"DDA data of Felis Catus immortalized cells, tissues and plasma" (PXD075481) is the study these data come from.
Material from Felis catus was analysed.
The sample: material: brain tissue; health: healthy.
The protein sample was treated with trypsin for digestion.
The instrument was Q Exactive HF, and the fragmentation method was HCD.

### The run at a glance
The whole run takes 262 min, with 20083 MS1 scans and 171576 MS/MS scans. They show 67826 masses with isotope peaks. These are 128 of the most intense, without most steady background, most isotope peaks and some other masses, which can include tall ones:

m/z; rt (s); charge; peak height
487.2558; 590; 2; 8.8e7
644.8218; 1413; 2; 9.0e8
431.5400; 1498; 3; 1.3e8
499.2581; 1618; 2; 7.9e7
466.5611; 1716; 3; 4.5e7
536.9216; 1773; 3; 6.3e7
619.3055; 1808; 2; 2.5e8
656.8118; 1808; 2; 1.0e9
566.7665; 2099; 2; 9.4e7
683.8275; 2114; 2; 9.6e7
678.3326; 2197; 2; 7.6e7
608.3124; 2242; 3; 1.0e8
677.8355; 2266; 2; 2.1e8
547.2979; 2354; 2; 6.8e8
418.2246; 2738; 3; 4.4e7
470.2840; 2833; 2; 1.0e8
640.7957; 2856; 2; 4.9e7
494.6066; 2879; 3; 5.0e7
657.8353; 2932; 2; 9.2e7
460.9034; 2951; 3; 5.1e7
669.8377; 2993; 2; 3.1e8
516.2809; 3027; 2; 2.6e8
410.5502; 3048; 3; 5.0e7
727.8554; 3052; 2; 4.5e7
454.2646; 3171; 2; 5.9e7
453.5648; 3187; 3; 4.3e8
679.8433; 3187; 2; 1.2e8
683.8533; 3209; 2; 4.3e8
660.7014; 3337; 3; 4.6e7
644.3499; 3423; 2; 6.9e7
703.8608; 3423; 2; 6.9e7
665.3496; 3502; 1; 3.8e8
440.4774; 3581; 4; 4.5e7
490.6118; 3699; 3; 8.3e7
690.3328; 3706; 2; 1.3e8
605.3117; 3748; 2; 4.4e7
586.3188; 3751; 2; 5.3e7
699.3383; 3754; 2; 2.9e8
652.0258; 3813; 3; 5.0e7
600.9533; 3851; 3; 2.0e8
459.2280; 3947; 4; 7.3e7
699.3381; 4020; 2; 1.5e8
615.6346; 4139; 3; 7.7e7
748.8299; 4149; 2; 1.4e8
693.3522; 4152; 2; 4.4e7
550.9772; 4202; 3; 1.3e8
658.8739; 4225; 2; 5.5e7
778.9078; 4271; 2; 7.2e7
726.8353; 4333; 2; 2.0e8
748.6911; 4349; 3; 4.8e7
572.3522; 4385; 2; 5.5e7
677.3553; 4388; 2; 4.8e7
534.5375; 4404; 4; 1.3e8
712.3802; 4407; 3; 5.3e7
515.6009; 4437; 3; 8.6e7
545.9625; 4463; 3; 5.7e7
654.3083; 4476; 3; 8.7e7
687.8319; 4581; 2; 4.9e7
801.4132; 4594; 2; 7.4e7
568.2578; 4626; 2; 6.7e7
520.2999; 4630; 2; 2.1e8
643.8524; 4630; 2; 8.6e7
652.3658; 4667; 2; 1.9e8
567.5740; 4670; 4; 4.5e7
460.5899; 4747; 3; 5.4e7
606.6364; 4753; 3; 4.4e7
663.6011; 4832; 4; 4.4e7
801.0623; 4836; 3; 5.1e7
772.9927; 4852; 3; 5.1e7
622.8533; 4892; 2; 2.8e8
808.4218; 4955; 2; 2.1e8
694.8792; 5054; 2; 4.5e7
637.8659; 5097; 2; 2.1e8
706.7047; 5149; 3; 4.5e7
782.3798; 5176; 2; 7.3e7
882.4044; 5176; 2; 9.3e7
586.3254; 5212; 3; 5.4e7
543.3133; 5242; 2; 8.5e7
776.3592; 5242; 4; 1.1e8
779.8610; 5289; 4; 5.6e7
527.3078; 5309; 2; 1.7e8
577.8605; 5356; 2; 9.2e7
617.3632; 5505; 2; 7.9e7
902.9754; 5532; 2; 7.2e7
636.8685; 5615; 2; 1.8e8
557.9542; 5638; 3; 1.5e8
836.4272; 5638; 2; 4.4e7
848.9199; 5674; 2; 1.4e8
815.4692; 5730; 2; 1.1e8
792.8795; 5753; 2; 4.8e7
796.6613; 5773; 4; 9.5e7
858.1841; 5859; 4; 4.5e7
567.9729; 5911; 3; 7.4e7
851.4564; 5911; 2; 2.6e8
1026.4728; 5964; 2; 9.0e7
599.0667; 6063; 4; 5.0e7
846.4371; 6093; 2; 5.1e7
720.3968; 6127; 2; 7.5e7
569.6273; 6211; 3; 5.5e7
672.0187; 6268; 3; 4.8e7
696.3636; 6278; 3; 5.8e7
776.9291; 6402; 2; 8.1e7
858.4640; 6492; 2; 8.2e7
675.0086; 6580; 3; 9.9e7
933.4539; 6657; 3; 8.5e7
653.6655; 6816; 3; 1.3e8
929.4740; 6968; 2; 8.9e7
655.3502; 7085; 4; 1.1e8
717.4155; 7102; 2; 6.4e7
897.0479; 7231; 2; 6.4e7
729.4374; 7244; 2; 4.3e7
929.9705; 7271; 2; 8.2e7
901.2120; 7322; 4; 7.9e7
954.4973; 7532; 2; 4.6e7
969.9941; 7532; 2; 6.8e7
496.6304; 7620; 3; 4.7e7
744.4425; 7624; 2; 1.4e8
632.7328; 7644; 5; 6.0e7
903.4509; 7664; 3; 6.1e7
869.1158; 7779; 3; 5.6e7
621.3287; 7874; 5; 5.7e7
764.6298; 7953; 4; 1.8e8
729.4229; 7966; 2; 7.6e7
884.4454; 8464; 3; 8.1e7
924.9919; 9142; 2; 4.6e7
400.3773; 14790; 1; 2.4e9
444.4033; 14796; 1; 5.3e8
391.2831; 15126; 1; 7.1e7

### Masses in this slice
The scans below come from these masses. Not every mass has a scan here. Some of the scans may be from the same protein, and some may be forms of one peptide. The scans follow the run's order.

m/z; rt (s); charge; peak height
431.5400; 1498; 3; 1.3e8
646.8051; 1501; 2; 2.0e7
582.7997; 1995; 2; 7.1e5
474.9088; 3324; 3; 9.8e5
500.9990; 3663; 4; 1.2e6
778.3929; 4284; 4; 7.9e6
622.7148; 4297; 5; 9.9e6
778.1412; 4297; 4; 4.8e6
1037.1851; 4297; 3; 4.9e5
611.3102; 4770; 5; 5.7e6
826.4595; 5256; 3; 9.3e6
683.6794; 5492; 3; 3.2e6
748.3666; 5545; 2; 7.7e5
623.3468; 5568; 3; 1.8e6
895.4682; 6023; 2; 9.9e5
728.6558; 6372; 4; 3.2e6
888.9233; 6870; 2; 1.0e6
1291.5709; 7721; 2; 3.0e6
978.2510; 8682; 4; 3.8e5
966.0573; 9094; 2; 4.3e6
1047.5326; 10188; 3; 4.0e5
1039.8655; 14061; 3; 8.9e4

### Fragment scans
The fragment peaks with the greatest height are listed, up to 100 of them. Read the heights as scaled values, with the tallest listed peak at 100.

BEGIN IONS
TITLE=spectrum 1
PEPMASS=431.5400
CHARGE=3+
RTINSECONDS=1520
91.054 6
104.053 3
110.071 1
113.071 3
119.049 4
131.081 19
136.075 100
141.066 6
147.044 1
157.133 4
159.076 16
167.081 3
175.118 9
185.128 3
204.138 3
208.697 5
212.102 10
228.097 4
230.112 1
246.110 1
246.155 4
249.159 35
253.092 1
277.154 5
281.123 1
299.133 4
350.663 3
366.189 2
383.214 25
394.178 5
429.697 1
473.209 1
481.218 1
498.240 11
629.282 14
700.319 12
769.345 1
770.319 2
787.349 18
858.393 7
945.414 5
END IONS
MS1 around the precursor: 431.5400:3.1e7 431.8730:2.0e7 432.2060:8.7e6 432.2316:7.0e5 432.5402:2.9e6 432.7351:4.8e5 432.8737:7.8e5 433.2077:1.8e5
Identified fragments: 104.053 is immonium M, 110.071 is immonium H, 131.081 is internal AS-CO, 136.075 is immonium Y, 141.066 is internal AS-H2O, 157.133 is internal LA-CO, 159.076 is internal AS, 175.118 is y1, 185.128 is internal LA, 212.102 is internal ASA-H2O, 228.097 is internal SAS-H2O, 230.112 is internal ASA, 246.110 is internal SAS, 246.155 is y2, 249.159 is a2, 253.092 is internal DH, 277.154 is b2, 350.663 is y6^2, 366.189 is y3-NH3, 383.214 is y3, 394.178 is y7^2, 429.697 is y8^2, 473.209 is y9^2, 481.218 is y4-NH3, 498.240 is y4, 629.282 is y5, 700.319 is y6, 769.345 is y7-H2O, 770.319 is y7-NH3, 787.349 is y7, 858.393 is y8, 945.414 is y9
Peptide call: YLASASAMDHAR, probability 99%

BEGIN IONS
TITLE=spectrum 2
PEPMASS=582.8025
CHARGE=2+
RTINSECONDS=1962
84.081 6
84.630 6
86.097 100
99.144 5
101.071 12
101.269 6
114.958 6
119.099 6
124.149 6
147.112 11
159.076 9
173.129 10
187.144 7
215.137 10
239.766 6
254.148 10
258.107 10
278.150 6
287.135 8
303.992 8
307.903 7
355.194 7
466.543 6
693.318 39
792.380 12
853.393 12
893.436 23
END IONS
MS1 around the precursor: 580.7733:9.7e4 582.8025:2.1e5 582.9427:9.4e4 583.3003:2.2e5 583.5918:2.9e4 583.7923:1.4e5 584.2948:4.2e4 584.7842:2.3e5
Identified fragments: 84.081 is immonium K-NH3, 86.097 is immonium L/I, 101.071 is immonium Q, 147.112 is y1, 159.076 is b2, 187.144 is internal TI-CO, 215.137 is internal TI, 254.148 is b3-H2O, 258.107 is internal QE, 278.150 is y2, 287.135 is internal SAQ, 355.194 is b4-H2O, 693.318 is y6, 792.380 is y7, 893.436 is y8
Peptide call: GTITVSAQEMK, probability 99%

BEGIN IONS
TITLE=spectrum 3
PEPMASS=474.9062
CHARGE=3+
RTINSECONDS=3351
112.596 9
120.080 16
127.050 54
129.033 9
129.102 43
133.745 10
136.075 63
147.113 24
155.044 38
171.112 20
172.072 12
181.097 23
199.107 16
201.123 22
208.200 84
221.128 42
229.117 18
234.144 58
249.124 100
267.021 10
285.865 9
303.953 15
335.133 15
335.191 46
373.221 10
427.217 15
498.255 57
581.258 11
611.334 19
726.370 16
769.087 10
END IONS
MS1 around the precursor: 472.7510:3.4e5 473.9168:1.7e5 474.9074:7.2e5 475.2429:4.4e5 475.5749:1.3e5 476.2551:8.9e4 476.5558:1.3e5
Identified fragments: 129.102 is y1-H2O, 136.075 is immonium Y, 147.113 is y1, 155.044 is b2-NH3, 172.072 is b2, 234.144 is y2, 335.191 is y3, 427.217 is internal PTVE, 498.255 is y4, 581.258 is b6-NH3, 611.334 is y5, 726.370 is y6
Peptide call: GNPTVEVDLYTSK, probability 99%

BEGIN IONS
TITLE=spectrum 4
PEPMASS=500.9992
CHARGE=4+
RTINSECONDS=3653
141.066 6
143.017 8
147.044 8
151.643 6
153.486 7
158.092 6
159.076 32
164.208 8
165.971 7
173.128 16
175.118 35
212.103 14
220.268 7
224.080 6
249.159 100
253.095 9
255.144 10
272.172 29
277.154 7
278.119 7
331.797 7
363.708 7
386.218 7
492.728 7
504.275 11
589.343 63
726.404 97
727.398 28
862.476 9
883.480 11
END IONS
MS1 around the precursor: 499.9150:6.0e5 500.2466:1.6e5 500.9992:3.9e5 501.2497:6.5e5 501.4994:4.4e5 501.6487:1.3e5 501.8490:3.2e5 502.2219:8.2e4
Identified fragments: 141.066 is internal AS-H2O, 158.092 is y1-NH3, 159.076 is internal AS, 175.118 is y1, 249.159 is a2, 253.095 is internal DH, 255.144 is y2-NH3, 272.172 is y2, 277.154 is b2, 363.708 is y6^2, 589.343 is y5, 726.404 is y6
Peptide call: YLASASAMDHARHGFLPR via the M+1 peak, probability 80%; alternatively other, probability 20%

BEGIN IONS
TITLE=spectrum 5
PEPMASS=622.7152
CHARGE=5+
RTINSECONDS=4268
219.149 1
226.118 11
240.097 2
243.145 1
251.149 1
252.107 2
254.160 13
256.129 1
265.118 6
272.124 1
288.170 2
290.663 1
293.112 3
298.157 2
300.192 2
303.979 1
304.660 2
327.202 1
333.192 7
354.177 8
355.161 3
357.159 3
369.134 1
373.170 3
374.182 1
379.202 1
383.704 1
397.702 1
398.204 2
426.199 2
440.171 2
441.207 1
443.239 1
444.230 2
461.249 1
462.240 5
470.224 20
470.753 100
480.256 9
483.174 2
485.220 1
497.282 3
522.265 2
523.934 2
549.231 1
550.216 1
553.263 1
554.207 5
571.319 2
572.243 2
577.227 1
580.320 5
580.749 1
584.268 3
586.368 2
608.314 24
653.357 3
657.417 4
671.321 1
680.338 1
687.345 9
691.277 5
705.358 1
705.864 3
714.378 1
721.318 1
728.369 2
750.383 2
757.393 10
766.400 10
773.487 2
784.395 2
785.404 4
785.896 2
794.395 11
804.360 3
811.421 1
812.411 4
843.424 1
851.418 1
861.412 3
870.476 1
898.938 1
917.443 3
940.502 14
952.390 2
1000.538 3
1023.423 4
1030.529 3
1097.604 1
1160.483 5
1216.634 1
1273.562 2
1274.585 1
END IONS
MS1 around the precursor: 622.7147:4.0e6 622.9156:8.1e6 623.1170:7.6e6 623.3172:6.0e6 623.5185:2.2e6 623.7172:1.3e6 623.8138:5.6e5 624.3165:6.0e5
Identified fragments: 256.129 is internal PTG, 272.124 is internal GVD, 300.192 is internal SVL, 333.192 is y2, 354.177 is internal PQQ, 355.161 is internal PEQ, 357.159 is b3, 369.134 is internal HAC(+57.02), 373.170 is internal TGVD, 440.171 is internal HAC(+57.02)A, 441.207 is internal PQQS, 443.239 is y3-H2O, 444.230 is y3-NH3, 461.249 is y3, 462.240 is y7-NH3^2, 470.224 is internal PTGVD, 470.753 is y7^2, 480.256 is internal PRPE, 483.174 is internal C(+57.02)AHN, 485.220 is b4, 572.243 is b5, 608.314 is internal PRPEQ, 653.357 is internal PQQSVL, 671.321 is b6, 687.345 is y5, 705.358 is y12^2, 766.400 is b7-H2O, 784.395 is b7, 794.395 is internal PRPEQW, 940.502 is y7
Peptide call: MPQQSVLLLHAC(+57.02)AHNPTGVDPRPEQWK, probability 90%

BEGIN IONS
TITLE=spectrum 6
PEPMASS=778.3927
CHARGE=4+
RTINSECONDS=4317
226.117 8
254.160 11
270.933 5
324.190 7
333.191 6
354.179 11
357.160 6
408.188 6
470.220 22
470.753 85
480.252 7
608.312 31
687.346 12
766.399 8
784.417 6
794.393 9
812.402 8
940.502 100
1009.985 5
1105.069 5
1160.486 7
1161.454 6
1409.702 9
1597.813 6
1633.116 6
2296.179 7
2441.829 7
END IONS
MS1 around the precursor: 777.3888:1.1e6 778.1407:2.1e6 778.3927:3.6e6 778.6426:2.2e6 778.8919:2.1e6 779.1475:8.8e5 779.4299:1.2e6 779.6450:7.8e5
Identified fragments: 226.117 is internal PQ, 254.160 is internal PR, 333.191 is y2, 354.179 is internal PQQ, 357.160 is b3, 470.753 is y7^2, 608.312 is internal PRPEQ, 687.346 is y5, 766.399 is b7-H2O, 784.417 is b7, 794.393 is internal PRPEQW, 940.502 is y7, 1409.702 is y12
Peptide call: MPQQSVLLLHAC(+57.02)AHNPTGVDPRPEQWK via the M+1 peak, probability 50%; alternatively other, probability 50%

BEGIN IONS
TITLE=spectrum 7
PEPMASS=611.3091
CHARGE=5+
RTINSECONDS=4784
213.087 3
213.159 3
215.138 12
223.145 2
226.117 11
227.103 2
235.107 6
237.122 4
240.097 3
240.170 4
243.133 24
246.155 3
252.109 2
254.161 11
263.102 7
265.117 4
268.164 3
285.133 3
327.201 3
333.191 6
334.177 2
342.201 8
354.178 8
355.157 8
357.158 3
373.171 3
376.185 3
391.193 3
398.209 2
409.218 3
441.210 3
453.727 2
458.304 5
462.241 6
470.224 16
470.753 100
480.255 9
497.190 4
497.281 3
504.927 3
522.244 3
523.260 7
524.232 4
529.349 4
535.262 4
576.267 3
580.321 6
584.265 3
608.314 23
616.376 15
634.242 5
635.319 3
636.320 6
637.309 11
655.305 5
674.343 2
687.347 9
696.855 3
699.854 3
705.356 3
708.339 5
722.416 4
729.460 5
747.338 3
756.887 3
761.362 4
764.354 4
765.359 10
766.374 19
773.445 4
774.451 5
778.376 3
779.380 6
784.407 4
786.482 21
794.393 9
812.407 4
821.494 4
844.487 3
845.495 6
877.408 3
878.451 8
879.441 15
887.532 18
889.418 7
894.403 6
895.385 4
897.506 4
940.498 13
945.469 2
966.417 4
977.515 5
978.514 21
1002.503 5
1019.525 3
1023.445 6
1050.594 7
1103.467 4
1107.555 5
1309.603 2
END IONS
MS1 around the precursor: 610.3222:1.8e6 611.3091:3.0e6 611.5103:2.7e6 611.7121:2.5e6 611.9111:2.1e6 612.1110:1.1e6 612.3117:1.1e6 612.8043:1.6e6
Relative to scan 5, the neutral mass is about 57.03 Da lighter. The peaks in common include scan 5's b3, b7, y2, y5, y7, y7^2 and y12^2.
Identified fragments: 333.191 is y2, 354.178 is internal PQQ, 357.158 is b3, 373.171 is internal TGVD, 441.210 is internal PQQS, 462.241 is y7-NH3^2, 470.224 is internal PTGVD, 470.753 is y7^2, 480.255 is internal PRPE, 608.314 is internal PRPEQ, 687.347 is y5, 696.855 is b13^2, 705.356 is y12^2, 784.407 is b7, 794.393 is internal PRPEQW, 940.498 is y7
Peptide call: MPQQSVLLLHACAHNPTGVDPRPEQWK, probability 80%; alternatively other, probability 20%

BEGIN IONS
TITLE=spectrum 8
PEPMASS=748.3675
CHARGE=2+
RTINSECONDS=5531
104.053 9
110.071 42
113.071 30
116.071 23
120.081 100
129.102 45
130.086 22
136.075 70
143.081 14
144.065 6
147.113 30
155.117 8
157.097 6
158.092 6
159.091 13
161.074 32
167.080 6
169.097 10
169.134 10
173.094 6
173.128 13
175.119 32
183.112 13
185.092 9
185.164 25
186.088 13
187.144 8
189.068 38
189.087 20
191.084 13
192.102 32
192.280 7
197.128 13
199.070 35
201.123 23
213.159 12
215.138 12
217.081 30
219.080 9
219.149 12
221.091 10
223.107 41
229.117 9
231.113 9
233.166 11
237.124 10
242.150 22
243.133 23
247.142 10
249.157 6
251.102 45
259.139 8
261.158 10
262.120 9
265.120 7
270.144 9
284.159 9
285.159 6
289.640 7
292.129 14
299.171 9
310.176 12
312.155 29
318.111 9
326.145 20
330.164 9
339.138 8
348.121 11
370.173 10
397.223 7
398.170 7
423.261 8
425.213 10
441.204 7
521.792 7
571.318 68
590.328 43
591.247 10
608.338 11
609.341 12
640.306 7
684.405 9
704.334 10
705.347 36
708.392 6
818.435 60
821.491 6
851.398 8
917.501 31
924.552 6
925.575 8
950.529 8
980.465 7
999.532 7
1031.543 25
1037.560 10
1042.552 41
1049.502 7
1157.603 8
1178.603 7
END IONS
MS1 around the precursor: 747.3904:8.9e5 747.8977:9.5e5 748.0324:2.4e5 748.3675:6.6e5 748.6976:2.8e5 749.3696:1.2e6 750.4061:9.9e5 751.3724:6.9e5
Identified fragments: 104.053 is immonium M, 120.081 is immonium F, 158.092 is y1-NH3, 161.074 is a2, 175.119 is y1, 189.068 is b2, 259.139 is y2-NH3, 318.111 is b3, 590.328 is y5, 705.347 is y6, 818.435 is y7, 917.501 is y8, 1031.543 is y9, 1178.603 is y10
Peptide call: GMEFNVLDSLNTR, probability 99%

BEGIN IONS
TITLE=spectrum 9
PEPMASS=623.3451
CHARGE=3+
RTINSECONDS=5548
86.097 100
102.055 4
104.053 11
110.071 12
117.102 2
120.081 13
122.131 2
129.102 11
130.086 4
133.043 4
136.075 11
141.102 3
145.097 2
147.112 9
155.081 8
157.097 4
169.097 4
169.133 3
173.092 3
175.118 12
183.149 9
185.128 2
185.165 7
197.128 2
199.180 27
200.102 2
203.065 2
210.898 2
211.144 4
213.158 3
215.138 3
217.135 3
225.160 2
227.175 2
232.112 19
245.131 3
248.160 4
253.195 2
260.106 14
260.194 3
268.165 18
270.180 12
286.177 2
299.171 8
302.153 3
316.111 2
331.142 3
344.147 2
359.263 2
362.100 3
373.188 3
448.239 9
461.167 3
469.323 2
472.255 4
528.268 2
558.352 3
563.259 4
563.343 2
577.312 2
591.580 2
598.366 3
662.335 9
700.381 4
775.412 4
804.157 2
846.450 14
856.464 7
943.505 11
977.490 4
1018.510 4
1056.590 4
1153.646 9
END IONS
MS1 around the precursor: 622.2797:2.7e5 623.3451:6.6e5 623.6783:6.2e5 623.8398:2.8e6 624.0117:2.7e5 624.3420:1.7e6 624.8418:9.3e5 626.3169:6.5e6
Identified fragments: 86.097 is immonium L/I, 110.071 is immonium H, 120.081 is immonium F, 133.043 is immonium C(cam), 141.102 is internal AP-CO, 145.097 is a2, 155.081 is b2-H2O, 169.097 is internal AP, 173.092 is b2, 175.118 is y1, 183.149 is internal PL-CO, 185.165 is internal LV-CO, 197.128 is internal TL-H2O, 211.144 is internal PL, 213.158 is internal LV, 215.138 is internal TL, 232.112 is internal VC(+57.02)-CO, 260.106 is internal VC(+57.02), 268.165 is b3-H2O, 286.177 is b3, 331.142 is internal C(+57.02)VA, 373.188 is internal LVC(+57.02), 472.255 is y8^2, 700.381 is y5, 856.464 is y7, 943.505 is y8, 1056.590 is y9, 1153.646 is y10
Peptide call: ATLVC(+57.02)VAPLSGVHFQLR, probability 99%
Probable co-eluting peptide: VGLMAIVDEATK (2+), giving 147.112 is y1, 157.097 is b2, 248.160 is y2, 270.180 is b3, 448.239 is y4, 662.335 is y6, 775.412 is y7, 846.450 is y8, 977.490 is y9

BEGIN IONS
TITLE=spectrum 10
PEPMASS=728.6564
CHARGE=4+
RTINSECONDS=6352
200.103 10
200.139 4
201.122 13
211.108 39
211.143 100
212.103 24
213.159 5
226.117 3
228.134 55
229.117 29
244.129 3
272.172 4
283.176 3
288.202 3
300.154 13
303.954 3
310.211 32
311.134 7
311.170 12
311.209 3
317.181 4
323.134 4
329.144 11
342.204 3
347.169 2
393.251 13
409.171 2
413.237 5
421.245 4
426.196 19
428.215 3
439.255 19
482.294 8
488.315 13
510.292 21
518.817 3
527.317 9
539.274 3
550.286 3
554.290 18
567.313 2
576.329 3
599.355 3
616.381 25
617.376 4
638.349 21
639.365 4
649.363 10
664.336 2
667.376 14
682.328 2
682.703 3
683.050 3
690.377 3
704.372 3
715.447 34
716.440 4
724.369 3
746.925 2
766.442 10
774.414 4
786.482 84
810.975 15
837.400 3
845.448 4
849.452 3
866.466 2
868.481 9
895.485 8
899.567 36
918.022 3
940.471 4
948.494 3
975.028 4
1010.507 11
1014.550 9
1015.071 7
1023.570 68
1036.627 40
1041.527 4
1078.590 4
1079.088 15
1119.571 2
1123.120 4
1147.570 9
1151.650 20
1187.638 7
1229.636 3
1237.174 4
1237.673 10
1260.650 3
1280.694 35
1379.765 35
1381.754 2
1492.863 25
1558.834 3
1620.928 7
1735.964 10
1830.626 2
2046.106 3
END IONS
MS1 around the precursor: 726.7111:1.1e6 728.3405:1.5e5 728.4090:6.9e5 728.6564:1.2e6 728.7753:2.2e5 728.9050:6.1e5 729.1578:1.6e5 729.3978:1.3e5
Identified fragments: 200.103 is internal AQ, 200.139 is internal VQ-CO, 201.122 is a2, 211.108 is b2-H2O, 211.143 is internal PL, 212.103 is internal PN, 213.159 is internal LV, 226.117 is internal QP, 228.134 is internal VQ, 229.117 is b2, 244.129 is internal DK, 288.202 is y2, 300.154 is internal VEA, 310.211 is internal PLV, 311.134 is internal EAQ-H2O, 311.170 is internal PNV, 329.144 is internal EAQ, 342.204 is internal LVE, 413.237 is internal LVEA, 421.245 is b4-H2O, 426.196 is internal EAQP, 428.215 is internal VEAQ, 439.255 is b4, 488.315 is y4, 510.292 is internal PLVEA, 518.817 is y9^2, 554.290 is internal PNVDK, 576.329 is y10^2, 599.355 is y5-NH3, 616.381 is y5, 638.349 is internal PLVEAQ, 649.363 is b6-H2O, 667.376 is internal PNVDKL, 690.377 is y12^2, 715.447 is y6, 746.925 is y13^2, 786.482 is y7, 810.975 is y14^2, 866.466 is b8, 868.481 is y15^2, 899.567 is y8, 918.022 is y16^2, 1014.550 is y18-H2O^2, 1015.071 is y18-NH3^2, 1023.570 is y18^2, 1036.627 is y9, 1078.590 is y19-H2O^2, 1079.088 is y19-NH3^2, 1123.120 is y20^2, 1151.650 is y10, 1187.638 is y21^2, 1237.174 is y22^2, 1237.673 is y22^2 13C, 1280.694 is y11, 1379.765 is y12, 1492.863 is y13, 1620.928 is y14, 1735.964 is y15, 2046.106 is y18
Peptide call: VQ(+0.98)PLVEAQPNVDKLVEDHLAVQSLIR, probability 65%; alternatively VQPLVEAQPNVDKLVEDHLAVQSLIR via the M+1 peak, probability 5%; alternatively other, probability 30%
A deamidated peptide is hard to tell from a heavier isotope of the unmodified one.

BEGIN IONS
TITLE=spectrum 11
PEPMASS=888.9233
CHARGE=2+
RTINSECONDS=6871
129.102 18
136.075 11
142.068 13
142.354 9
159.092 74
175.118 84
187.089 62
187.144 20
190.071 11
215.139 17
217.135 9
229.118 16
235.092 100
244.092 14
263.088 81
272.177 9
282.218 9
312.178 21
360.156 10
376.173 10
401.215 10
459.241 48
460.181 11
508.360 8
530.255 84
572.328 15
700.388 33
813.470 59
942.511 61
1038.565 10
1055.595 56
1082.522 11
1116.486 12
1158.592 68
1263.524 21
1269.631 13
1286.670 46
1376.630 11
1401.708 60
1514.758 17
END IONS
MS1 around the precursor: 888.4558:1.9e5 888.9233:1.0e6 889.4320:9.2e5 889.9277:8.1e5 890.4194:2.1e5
Identified fragments: 159.092 is immonium W, 175.118 is y1, 187.144 is a2, 215.139 is b2, 401.215 is b3, 530.255 is y4, 1116.486 is y9, 1263.524 is y10, 1376.630 is y11
Peptide call: TLWLFDIDQDPEER, probability 90%

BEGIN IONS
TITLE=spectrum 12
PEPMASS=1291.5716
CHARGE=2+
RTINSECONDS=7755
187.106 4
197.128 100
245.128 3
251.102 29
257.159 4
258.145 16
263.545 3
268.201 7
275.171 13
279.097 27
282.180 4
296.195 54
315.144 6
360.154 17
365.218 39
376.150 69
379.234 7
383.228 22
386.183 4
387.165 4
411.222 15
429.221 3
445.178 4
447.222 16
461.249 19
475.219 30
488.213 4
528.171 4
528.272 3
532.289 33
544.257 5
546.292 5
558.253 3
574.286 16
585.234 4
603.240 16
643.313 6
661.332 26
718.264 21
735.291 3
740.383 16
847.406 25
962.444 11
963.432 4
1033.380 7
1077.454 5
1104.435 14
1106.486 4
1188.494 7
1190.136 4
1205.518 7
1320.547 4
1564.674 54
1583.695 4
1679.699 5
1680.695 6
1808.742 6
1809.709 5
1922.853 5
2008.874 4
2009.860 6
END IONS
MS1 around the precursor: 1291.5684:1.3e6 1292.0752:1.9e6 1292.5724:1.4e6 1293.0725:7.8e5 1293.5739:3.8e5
Identified fragments: 187.106 is internal VS, 197.128 is internal PV, 245.128 is internal PF, 251.102 is a2, 257.159 is y2-H2O, 258.145 is y2-NH3, 275.171 is y2, 279.097 is b2, 296.195 is internal PVV, 315.144 is internal WQ, 360.154 is internal DPF, 376.150 is b3, 383.228 is internal PVVS, 386.183 is internal AWQ, 387.165 is internal WEA, 447.222 is a4, 461.249 is y3, 475.219 is b4, 488.213 is internal PFDQ, 532.289 is y4, 546.292 is a5, 574.286 is b5, 603.240 is internal PFDQD, 643.313 is b6-H2O, 661.332 is y5, 718.264 is internal PFDQDD, 847.406 is y6, 962.444 is y7, 1077.454 is y8, 1188.494 is y9-NH3, 1205.518 is y9, 1320.547 is y10, 1564.674 is y12, 1679.699 is y13, 1680.695 is y13 13C, 1808.742 is y14, 2008.874 is y16
Peptide call: DYPVVSIEDPFDQDDWEAWQK, probability 99%

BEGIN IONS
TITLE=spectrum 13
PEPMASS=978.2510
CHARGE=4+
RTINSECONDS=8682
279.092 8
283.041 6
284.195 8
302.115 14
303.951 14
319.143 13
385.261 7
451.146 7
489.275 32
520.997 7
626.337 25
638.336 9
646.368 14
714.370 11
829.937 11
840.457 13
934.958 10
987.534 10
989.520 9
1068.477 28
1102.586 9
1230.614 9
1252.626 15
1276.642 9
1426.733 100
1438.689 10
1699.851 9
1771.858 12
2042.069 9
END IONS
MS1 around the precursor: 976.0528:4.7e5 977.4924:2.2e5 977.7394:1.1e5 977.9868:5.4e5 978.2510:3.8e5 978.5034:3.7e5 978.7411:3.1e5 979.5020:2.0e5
Identified fragments: 302.115 is b3-H2O, 489.275 is y5, 626.337 is y6, 840.457 is y8, 987.534 is y9, 1230.614 is y11, 1426.733 is y13, 1699.851 is y16
Peptide call: SMTC(+57.02)PPTGLTEDILTHIGNVASSVPVENFTIHGGLSR via the M+2 peak, probability 50%; alternatively SMTC(+57.02)PPTGLTEDILTHIGN(+0.98)VASSVPVENFTIHGGLSR via the M+1 peak, probability 5%; alternatively other, probability 45%
A deamidated peptide is hard to tell from a heavier isotope of the unmodified one.

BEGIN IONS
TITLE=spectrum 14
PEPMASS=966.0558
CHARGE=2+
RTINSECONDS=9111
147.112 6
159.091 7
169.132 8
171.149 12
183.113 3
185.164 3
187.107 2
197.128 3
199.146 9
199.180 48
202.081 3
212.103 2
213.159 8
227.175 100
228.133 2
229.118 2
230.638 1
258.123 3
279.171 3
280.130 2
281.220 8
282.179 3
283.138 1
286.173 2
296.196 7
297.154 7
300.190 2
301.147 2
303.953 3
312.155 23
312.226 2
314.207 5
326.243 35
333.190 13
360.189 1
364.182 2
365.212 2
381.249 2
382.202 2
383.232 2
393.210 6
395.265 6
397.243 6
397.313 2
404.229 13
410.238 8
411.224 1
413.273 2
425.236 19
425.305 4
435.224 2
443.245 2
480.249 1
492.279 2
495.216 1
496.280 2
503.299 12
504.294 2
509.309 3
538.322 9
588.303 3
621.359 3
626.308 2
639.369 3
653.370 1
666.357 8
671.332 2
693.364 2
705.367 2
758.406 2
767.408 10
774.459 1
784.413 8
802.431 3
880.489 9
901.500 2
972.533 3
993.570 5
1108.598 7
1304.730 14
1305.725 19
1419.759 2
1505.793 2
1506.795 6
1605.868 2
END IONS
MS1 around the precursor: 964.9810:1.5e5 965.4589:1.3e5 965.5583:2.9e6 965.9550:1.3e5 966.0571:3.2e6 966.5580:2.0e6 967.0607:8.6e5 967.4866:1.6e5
Identified fragments: 147.112 is y1, 159.091 is immonium W, 169.132 is internal PV-CO, 185.164 is internal LV-CO, 187.107 is internal VS, 197.128 is internal PV, 199.180 is a2, 213.159 is internal LV, 227.175 is b2, 229.118 is internal DI, 258.123 is internal AW, 286.173 is internal VVS, 312.155 is internal N(+0.98)PV, 312.226 is internal LVV, 326.243 is b3, 333.190 is y2, 364.182 is internal TYV, 397.313 is a4, 404.229 is y3, 425.236 is internal PVDI, 425.305 is b4, 435.224 is internal TYVA, 443.245 is internal DILT, 503.299 is y4, 538.322 is internal PVDIL, 639.369 is internal PVDILT, 666.357 is y5, 767.408 is y6, 880.489 is y7, 993.570 is y8, 1108.598 is y9, 1304.730 is y11, 1305.725 is y11 13C, 1419.759 is y12, 1506.795 is y13, 1605.868 is y14
Peptide call: LLVVSN(+0.98)PVDILTYVAWK, probability 98%

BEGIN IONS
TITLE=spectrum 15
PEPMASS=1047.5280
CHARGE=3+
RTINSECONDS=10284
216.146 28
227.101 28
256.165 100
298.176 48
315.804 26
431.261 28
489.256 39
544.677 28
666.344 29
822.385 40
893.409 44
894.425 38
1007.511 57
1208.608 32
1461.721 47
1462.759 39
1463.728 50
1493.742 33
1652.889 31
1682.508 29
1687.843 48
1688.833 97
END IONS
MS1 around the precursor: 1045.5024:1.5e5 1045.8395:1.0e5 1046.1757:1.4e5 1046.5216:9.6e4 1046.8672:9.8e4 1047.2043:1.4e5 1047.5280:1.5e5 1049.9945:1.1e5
Identified fragments: none made
Peptide call: no peptide assigned

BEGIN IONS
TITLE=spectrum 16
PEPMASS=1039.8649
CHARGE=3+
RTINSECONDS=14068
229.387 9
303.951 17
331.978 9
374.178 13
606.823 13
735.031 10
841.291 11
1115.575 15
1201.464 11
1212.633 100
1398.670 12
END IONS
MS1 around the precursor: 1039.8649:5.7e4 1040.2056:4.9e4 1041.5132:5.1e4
Identified fragments: 606.823 is y10^2, 1115.575 is y9, 1212.633 is y10
Peptide call: VDIWSLGIMAIEM(+15.99)IEGEPPYLNENPLR via the M+2 peak, probability 30%; alternatively VDIWSLGIM(+15.99)AIEMIEGEPPYLNENPLR via the M+2 peak, probability 25%; alternatively other, probability 45%
Too few site-determining ions to place the modification firmly.

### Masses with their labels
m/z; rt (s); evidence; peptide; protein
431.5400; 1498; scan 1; YLASASAMDHAR; MBP
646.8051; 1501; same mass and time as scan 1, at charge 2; YLASASAMDHAR; MBP
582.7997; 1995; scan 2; GTITVSAQEMK; CPNE1
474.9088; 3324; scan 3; GNPTVEVDLYTSK; ENO1
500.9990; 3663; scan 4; YLASASAMDHARHGFLPR via the M+1 peak (uncertain); MBP, if the peptide is right
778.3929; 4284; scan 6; MPQQSVLLLHAC(+57.02)AHNPTGVDPRPEQWK via the M+1 peak (uncertain); GOT2, if the peptide is right
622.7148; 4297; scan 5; MPQQSVLLLHAC(+57.02)AHNPTGVDPRPEQWK; GOT2
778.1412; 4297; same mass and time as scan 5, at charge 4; MPQQSVLLLHAC(+57.02)AHNPTGVDPRPEQWK; GOT2
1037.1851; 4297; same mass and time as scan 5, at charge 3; MPQQSVLLLHAC(+57.02)AHNPTGVDPRPEQWK; GOT2
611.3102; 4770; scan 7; MPQQSVLLLHACAHNPTGVDPRPEQWK (uncertain); GOT2, if the peptide is right
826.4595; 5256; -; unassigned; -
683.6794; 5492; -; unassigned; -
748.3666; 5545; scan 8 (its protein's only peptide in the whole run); GMEFNVLDSLNTR; AP3D1 (rests on one peptide)
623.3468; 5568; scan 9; ATLVC(+57.02)VAPLSGVHFQLR; A1BG
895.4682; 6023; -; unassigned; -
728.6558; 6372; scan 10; VQ(+0.98)PLVEAQPNVDKLVEDHLAVQSLIR (uncertain); OGDH, if the peptide is right
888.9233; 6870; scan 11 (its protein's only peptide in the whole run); TLWLFDIDQDPEER; ARSB (rests on one peptide)
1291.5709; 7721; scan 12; DYPVVSIEDPFDQDDWEAWQK; ENO1
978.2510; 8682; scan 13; SMTC(+57.02)PPTGLTEDILTHIGNVASSVPVENFTIHGGLSR via the M+2 peak (uncertain); OGDH, if the peptide is right
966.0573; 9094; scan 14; LLVVSN(+0.98)PVDILTYVAWK; LDHA
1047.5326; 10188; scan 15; unassigned; -
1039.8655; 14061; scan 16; VDIWSLGIMAIEM(+15.99)IEGEPPYLNENPLR via the M+2 peak (only a guess); PAK1, if the peptide is right

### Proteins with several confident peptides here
- Scans 3 and 12: 2 peptides of phosphopyruvate hydratase (ENO1, A0ABI8AHC4). These scans cover residues 16-28 and 286-306 of its 438 residues.